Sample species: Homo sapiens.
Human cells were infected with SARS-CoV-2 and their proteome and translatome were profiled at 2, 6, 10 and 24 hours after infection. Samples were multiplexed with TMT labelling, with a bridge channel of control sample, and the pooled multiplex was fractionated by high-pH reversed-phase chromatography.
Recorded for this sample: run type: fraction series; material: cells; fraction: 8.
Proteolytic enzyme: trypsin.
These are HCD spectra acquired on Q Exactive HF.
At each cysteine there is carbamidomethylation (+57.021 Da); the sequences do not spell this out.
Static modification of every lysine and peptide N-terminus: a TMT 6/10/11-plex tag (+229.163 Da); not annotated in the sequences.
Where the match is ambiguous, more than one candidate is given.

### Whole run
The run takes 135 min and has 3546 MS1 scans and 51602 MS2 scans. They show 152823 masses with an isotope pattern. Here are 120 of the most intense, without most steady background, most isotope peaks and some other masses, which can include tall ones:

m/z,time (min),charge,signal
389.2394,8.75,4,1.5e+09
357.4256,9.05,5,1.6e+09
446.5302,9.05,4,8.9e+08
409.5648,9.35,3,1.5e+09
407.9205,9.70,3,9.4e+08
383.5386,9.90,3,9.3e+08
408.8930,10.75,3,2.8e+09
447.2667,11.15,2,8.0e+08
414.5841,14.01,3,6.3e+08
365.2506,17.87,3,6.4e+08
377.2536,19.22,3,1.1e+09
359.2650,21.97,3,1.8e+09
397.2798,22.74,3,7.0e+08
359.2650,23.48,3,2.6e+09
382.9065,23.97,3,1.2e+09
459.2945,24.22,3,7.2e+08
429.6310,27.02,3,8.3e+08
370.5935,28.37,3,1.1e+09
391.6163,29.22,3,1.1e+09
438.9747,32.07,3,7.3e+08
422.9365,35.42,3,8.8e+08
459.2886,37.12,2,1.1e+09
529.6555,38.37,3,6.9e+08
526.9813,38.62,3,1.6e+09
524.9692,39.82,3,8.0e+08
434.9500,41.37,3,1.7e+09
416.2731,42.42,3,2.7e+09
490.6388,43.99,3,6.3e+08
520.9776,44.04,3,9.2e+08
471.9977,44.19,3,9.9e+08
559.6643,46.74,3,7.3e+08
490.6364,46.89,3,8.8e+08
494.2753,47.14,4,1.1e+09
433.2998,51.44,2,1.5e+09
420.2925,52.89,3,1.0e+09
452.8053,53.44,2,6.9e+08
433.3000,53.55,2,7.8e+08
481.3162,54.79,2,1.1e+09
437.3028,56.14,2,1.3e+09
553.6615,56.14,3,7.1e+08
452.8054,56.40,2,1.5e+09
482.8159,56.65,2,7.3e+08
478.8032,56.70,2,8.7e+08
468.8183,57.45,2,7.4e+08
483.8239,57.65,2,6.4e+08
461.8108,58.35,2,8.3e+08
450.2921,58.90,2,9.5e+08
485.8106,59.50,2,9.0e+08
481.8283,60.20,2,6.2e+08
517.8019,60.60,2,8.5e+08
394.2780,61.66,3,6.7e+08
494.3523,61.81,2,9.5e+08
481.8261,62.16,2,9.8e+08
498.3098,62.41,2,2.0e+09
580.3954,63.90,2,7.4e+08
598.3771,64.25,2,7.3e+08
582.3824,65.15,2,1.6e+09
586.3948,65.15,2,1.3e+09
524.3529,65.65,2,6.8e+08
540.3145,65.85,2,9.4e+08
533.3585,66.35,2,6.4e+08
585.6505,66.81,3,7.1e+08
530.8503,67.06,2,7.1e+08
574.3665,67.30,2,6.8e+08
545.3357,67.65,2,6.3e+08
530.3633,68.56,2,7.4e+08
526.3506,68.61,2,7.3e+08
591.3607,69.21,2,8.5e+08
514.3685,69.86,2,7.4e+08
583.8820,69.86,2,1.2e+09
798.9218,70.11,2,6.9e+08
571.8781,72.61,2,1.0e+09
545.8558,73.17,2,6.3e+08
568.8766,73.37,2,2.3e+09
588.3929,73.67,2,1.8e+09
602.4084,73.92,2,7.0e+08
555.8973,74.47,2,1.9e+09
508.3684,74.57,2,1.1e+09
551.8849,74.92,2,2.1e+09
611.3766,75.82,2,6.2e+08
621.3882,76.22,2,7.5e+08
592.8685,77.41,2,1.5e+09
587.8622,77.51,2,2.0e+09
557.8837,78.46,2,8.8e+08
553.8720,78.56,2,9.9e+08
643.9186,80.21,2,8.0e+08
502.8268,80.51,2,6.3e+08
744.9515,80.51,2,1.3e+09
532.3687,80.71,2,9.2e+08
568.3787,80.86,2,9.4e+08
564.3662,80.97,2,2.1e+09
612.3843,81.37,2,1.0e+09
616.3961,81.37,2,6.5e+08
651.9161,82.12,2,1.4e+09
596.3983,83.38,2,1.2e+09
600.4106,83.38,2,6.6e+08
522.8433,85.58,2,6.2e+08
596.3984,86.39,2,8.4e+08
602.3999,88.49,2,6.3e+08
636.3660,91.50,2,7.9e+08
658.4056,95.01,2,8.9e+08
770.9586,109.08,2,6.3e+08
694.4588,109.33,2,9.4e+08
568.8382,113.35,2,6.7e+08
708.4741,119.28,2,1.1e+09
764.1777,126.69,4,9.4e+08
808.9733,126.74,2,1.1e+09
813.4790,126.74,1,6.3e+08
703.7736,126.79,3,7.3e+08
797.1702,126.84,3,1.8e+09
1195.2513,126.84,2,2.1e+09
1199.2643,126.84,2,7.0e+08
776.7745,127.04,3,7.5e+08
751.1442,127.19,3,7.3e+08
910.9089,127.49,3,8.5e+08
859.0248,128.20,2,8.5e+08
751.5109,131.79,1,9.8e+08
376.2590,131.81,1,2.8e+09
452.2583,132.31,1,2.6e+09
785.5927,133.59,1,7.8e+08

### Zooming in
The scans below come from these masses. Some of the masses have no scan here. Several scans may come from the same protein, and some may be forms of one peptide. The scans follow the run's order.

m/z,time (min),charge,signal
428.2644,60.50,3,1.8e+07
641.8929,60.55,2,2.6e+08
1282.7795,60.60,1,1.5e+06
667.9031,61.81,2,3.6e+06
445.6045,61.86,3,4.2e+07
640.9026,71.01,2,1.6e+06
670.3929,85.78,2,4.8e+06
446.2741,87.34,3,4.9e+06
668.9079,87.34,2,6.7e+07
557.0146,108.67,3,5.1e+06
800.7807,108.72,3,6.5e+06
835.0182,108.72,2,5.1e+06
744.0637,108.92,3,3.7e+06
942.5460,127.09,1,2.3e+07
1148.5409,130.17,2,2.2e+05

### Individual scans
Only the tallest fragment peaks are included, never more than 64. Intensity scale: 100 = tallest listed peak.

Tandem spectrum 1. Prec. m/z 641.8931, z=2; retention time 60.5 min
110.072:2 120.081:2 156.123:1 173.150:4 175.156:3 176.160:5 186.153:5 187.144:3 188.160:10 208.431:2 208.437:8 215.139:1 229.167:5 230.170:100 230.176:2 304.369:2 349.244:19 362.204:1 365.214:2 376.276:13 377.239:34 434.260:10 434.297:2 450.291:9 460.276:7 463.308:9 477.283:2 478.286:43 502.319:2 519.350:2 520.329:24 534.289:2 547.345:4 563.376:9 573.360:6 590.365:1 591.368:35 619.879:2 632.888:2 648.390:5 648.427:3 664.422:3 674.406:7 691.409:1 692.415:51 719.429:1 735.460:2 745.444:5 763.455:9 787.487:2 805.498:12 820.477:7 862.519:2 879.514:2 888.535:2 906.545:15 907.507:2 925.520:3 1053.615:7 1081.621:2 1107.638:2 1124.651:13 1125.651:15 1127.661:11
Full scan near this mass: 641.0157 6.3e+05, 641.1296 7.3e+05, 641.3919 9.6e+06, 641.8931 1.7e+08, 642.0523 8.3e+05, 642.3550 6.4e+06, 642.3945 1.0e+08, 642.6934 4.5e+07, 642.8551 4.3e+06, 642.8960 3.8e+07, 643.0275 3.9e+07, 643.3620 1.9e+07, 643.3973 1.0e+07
Peak annotations: immonium F 120.081 | internal TI-CO 187.144 | internal TI 215.139 | cleaved tag 230.170 | a1 349.244 | y1 376.276 | b1 377.239 | a2 450.291 | b2-H2O 460.276 | y2 463.308 | b2 478.286 | y3-H2O 502.319 | y3 520.329 | a3 563.376 | b3-H2O 573.360 | b3 591.368 | prec-H2O^2 632.888 | a4 664.422 | b4-H2O 674.406 | b4 692.415 | a5 735.460 | b5-H2O 745.444 | b5 763.455 | y6-H2O 787.487 | y6 805.498 | b6 820.477 | a7 879.514 | y7-H2O 888.535 | y7 906.545 | b7 907.507
Proposed peptide: FTITAGSK
Est. probability: 99%
Alternative assignments: none

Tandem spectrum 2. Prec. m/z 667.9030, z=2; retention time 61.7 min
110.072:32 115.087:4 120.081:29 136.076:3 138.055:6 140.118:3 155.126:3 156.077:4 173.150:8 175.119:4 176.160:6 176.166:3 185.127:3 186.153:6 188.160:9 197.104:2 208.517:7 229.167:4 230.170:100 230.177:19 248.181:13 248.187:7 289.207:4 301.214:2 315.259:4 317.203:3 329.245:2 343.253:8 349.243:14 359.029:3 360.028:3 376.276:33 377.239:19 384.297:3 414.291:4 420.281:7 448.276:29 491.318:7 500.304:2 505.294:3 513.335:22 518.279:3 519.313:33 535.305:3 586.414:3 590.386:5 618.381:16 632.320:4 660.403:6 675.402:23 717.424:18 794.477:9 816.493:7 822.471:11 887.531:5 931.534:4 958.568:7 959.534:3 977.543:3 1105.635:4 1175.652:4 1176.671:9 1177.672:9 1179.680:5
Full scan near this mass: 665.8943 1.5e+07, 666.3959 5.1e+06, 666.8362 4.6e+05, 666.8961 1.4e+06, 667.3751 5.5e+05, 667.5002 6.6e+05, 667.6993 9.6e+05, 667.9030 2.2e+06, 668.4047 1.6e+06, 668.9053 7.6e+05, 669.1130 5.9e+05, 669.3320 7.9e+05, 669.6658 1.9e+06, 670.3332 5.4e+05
Peak annotations: immonium H 110.072 | immonium F 120.081 | cleaved tag 230.170 | a1 349.243 | y1 376.276 | b1 377.239 | a2 420.281 | b2 448.276 | a3 491.318 | y2 513.335 | b3 519.313 | a4 590.386 | b4 618.381 | y3 660.403 | b5 675.402 | y4 717.424 | a6 794.477 | y5 816.493 | b6 822.471 | y6 887.531 | a7 931.534 | y7 958.568 | b7 959.534
Proposed peptide: FAAVGFHK
Est. probability: 99%
Alternative assignments: none

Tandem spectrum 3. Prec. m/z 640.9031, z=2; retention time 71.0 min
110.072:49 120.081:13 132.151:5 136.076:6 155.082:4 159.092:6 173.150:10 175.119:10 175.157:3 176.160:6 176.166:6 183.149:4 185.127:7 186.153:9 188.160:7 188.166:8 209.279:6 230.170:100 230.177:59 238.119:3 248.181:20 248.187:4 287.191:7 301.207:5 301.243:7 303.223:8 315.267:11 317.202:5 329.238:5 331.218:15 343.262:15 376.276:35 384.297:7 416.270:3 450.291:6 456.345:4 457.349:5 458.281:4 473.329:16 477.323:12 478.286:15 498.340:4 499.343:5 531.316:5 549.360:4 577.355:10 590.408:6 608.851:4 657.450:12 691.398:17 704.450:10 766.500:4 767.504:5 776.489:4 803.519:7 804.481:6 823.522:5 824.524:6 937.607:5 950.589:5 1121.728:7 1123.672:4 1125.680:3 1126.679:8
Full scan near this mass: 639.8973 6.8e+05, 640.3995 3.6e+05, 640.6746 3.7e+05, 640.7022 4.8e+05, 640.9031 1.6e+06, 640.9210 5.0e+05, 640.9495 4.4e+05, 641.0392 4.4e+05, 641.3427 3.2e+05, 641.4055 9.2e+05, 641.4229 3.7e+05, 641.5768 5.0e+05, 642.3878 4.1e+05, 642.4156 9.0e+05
Peak annotations: immonium F 120.081 | cleaved tag 230.170 | a1 303.223 | b1 331.218 | y1 376.276 | a2 450.291 | y2 477.323 | b2 478.286 | a3 549.360 | b3 577.355 | y3 590.408 | b4 691.398 | y4 704.450 | a5 776.489 | y5 803.519 | b5 804.481 | y6 950.589
Proposed peptide: TFVNLTK
Est. probability: 99%
Alternative assignments: none

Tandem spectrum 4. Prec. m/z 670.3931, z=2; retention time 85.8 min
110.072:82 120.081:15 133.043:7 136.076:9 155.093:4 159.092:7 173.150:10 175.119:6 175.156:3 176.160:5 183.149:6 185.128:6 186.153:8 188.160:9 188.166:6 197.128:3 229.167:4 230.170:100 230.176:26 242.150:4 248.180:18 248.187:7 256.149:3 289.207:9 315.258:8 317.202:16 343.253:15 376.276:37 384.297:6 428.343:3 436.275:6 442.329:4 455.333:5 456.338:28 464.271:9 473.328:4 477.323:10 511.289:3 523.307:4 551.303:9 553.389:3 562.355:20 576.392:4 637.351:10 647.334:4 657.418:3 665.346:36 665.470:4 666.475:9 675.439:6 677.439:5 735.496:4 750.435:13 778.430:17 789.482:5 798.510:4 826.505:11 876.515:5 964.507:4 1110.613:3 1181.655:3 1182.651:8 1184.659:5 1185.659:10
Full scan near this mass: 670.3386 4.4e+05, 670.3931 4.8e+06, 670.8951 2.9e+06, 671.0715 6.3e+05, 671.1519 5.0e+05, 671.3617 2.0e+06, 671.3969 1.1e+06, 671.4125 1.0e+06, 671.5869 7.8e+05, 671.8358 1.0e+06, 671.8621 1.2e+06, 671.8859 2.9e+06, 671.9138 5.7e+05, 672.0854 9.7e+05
Peak annotations: immonium F 120.081 | immonium W 159.092 | cleaved tag 230.170 | a1 289.207 | b1 317.202 | y1 376.276 | a2 436.275 | b2 464.271 | a3 523.307 | b3 551.303 | y2 562.355 | a4 637.351 | b4-H2O 647.334 | b4 665.346 | y3 675.439 | a5 750.435 | b5 778.430 | y4 789.482 | y5 876.515 | b6 964.507
Proposed peptide: SFSNLWK
Est. probability: 99%
Alternative assignments: none

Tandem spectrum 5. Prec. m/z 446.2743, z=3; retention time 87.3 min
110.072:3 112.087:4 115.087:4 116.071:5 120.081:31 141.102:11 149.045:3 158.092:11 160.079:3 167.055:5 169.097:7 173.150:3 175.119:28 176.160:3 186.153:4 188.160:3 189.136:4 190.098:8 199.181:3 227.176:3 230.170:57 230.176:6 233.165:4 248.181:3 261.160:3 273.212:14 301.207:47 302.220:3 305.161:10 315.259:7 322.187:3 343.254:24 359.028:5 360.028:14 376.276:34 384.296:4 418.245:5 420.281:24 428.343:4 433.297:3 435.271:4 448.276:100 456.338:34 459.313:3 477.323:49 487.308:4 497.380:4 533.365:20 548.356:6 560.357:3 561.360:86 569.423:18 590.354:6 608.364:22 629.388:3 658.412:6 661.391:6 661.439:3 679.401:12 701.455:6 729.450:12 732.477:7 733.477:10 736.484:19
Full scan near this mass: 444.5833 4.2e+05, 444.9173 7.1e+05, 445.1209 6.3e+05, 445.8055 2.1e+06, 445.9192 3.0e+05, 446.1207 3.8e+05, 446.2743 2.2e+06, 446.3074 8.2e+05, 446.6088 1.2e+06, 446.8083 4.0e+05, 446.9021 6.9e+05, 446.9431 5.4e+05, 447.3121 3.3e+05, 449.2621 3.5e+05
Peak annotations: immonium F 120.081 | internal PA-CO 141.102 | internal PA 169.097 | cleaved tag 230.170 | internal FL-CO 233.165 | internal FL 261.160 | a1 273.212 | b1 301.207 | y1 376.276 | a2 420.281 | b2 448.276 | y2-H2O 459.313 | y2 477.323 | a3 533.365 | b3 561.360 | y3-H2O 590.354 | y3 608.364 | b4 658.412 | y4-H2O 661.391 | y4 679.401 | a5 701.455 | b5 729.450
Proposed peptide: AFLPAMTK
Est. probability: 99%
Alternative assignments: none

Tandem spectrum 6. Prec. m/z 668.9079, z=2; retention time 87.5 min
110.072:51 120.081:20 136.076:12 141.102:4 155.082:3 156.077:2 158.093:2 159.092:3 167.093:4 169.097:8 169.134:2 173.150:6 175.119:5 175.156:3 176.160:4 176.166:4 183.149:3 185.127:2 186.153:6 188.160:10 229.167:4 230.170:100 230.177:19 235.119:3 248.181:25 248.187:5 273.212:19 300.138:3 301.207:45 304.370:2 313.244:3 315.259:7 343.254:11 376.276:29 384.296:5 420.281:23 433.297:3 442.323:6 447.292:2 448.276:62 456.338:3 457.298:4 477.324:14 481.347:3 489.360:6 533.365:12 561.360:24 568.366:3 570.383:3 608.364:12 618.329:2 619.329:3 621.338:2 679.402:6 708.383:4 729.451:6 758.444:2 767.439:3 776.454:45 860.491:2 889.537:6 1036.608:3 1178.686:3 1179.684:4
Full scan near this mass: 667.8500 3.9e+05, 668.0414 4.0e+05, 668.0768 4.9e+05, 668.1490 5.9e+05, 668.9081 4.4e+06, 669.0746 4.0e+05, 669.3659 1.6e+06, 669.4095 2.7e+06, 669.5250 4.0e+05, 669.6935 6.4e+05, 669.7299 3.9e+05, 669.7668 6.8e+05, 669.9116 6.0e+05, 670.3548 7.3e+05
The same neutral mass as scan 5, at another charge and at about the same time. Recurring here: that scan's b1, b2, b3, b5, y1, y2, y3 and y4.
Peak annotations: immonium F 120.081 | internal PA-CO 141.102 | internal PA 169.097 | cleaved tag 230.170 | a1 273.212 | internal PAM 300.138 | b1 301.207 | y1 376.276 | a2 420.281 | b2 448.276 | y2 477.324 | a3 533.365 | b3 561.360 | y3 608.364 | y4 679.402 | b5 729.451 | y5-H2O 758.444 | y5 776.454 | b6 860.491 | y6 889.537 | y7 1036.608
Proposed peptide: AFLPAMTK
Est. probability: 99%
Alternative assignments: none

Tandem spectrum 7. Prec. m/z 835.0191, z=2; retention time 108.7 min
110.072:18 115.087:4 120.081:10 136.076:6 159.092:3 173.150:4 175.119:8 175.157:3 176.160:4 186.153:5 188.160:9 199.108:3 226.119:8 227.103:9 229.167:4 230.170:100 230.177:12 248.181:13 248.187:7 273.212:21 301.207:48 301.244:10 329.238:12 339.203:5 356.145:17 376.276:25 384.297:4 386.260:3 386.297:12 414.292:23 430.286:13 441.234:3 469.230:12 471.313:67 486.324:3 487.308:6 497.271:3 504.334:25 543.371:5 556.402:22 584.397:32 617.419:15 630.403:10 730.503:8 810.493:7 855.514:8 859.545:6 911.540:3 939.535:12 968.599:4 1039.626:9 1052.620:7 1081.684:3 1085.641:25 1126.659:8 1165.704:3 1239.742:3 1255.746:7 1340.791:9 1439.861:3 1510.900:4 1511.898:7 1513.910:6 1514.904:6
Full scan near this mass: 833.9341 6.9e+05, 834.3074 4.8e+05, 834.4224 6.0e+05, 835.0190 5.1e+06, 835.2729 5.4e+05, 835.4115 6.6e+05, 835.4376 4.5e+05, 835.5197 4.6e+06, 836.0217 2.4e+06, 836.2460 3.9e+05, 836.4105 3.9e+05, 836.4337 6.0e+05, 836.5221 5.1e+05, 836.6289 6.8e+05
Peak annotations: internal PE-CO 199.108 | internal PE 227.103 | cleaved tag 230.170 | a1 273.212 | b1 301.207 | internal PEE 356.145 | y1 376.276 | a2 386.297 | b2 414.292 | internal LPEE 469.230 | b3 471.313 | y2-H2O 486.324 | y2-NH3 487.308 | y2 504.334 | a4 556.402 | b4 584.397 | y3 617.419 | y4 730.503 | b6 810.493 | y5 859.545 | a7 911.540 | b7 939.535 | b8 1052.620 | y7 1085.641 | b9 1165.704 | y9 1255.746
Proposed peptide: AIGLPEELIQK
Est. probability: 99%
Alternative assignments: none

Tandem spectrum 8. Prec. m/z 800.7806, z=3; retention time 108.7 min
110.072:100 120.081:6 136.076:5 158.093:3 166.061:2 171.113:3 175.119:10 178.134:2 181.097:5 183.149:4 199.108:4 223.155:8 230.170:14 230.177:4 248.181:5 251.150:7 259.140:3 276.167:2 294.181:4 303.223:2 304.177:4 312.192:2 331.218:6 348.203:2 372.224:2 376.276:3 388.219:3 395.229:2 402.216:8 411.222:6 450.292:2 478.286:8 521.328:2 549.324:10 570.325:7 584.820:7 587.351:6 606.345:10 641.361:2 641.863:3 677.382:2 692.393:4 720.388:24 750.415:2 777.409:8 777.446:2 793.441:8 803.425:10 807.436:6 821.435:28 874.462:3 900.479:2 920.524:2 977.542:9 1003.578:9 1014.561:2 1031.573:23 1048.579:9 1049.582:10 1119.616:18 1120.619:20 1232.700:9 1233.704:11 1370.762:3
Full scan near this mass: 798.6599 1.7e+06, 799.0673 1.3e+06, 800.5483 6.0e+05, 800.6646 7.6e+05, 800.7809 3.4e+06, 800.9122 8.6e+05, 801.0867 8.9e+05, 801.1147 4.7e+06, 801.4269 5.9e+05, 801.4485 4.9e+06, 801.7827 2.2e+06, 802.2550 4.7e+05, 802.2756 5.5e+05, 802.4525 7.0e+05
Peak annotations: immonium H 110.072 | immonium F 120.081 | immonium Y 136.076 | y1-NH3 158.093 | internal GL 171.113 | y1 175.119 | internal TP-H2O 181.097 | internal TP 199.108 | internal LH-CO 223.155 | cleaved tag 230.170 | internal LH 251.150 | y2-NH3 259.140 | y2 276.167 | y5^2 294.181 | a1 303.223 | internal TPL 312.192 | b1 331.218 | internal PLH 348.203 | y3-NH3 372.224 | a2 450.292 | b2 478.286 | a3 521.328 | b3 549.324 | y5-NH3 570.325 | b9^2 584.820 | y5 587.351 | b4 606.345 | b10^2 641.361 | b10^2 13C 641.863 | a5 692.393 | b5 720.388 | y6 750.415 | a6 793.441 | b6-H2O 803.425 | y7 807.436 | b6 821.435 | b7-H2O 900.479 | y8 920.524 | y9 977.542 | a8 1003.578 | b8 1031.573 | y10 1048.579 | y10 13C 1049.582 | y11 1119.616 | y11 13C 1120.619 | y12 1232.700 | y12 13C 1233.704
Proposed peptide: TFAGNTPLHLAAGLGYPTLTR
Est. probability: 99%
Alternative assignments: none

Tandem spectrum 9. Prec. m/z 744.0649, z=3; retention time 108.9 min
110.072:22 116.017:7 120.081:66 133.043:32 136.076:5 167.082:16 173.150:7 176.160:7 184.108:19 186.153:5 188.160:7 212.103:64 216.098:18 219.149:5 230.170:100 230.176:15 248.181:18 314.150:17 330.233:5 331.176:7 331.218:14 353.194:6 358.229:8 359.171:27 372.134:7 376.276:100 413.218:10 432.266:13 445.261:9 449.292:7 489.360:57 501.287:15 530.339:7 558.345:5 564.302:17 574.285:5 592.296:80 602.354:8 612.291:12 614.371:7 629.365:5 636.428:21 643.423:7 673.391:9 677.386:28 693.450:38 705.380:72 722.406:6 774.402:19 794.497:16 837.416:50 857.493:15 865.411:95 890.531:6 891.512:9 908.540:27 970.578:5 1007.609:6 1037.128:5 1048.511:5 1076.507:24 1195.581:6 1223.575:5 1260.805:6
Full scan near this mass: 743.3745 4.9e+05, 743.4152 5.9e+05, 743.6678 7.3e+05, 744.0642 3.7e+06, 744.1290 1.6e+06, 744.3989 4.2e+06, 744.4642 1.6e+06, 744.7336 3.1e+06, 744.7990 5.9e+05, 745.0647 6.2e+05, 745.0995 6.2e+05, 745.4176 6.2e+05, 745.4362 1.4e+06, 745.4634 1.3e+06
Peak annotations: immonium F 120.081 | immonium C(cam) 133.043 | internal PN-CO 184.108 | internal PN 212.103 | internal NT 216.098 | cleaved tag 230.170 | b1 331.218 | internal PNF 359.171 | internal CPN 372.134 | y1 376.276 | b2 432.266 | y2 489.360 | a3 564.302 | b3-H2O 574.285 | b3 592.296 | y3 636.428 | a4 677.386 | y4 693.450 | b4 705.380 | y5 794.497 | a5 837.416 | b5 865.411 | y6-H2O 890.531 | y6-NH3 891.512 | y6 908.540 | y7 1007.609 | a7 1048.511 | b7 1076.507 | a8 1195.581 | b8 1223.575
Proposed peptide: TTCLCPNFVNTGFIK
Est. probability: 99%
Alternative assignments: none

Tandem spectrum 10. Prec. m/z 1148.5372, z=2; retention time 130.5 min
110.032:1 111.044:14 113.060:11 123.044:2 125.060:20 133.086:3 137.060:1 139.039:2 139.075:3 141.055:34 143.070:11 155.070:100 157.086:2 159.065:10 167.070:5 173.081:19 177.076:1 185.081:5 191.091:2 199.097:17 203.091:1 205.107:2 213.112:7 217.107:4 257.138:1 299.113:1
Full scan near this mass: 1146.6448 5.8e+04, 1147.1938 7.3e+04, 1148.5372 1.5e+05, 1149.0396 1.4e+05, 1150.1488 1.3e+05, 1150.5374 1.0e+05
Peak annotations: nothing assigned
Proposed peptide: no confident match

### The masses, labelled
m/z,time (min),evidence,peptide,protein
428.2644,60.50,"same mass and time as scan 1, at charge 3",FTITAGSK,FABP1
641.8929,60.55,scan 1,FTITAGSK,FABP1
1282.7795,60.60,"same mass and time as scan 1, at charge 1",FTITAGSK,FABP1
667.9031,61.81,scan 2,FAAVGFHK,HSD17B11
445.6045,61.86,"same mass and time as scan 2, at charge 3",FAAVGFHK,HSD17B11
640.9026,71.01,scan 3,TFVNLTK,ZNF574
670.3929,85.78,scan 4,SFSNLWK,ZNF574
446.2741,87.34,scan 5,AFLPAMTK,HSD17B11
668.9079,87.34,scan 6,AFLPAMTK,HSD17B11
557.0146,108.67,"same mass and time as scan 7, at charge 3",AIGLPEELIQK,FABP1
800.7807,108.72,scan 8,TFAGNTPLHLAAGLGYPTLTR,NFKB2
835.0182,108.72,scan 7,AIGLPEELIQK,FABP1
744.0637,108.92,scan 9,TTCLCPNFVNTGFIK,HSD17B11
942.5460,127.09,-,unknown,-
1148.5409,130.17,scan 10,unknown,-

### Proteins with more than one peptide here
- Scans 1 and 7: 2 peptides of Fatty acid-binding protein, liver (FABP1, P07148). These scans cover residues 21-31 and 50-57 of its 127 residues.
- Scans 2, 5, 6 and 9: 3 peptides of Estradiol 17-beta-dehydrogenase 11 (HSD17B11, Q8NBQ5). These scans cover residues 154-161, 190-197 and 213-227 of its 300 residues.
- Scans 3 and 4: 2 peptides of Zinc finger protein 574 (ZNF574, Q6ZN55). These scans cover residues 399-405 and 833-839 of its 896 residues.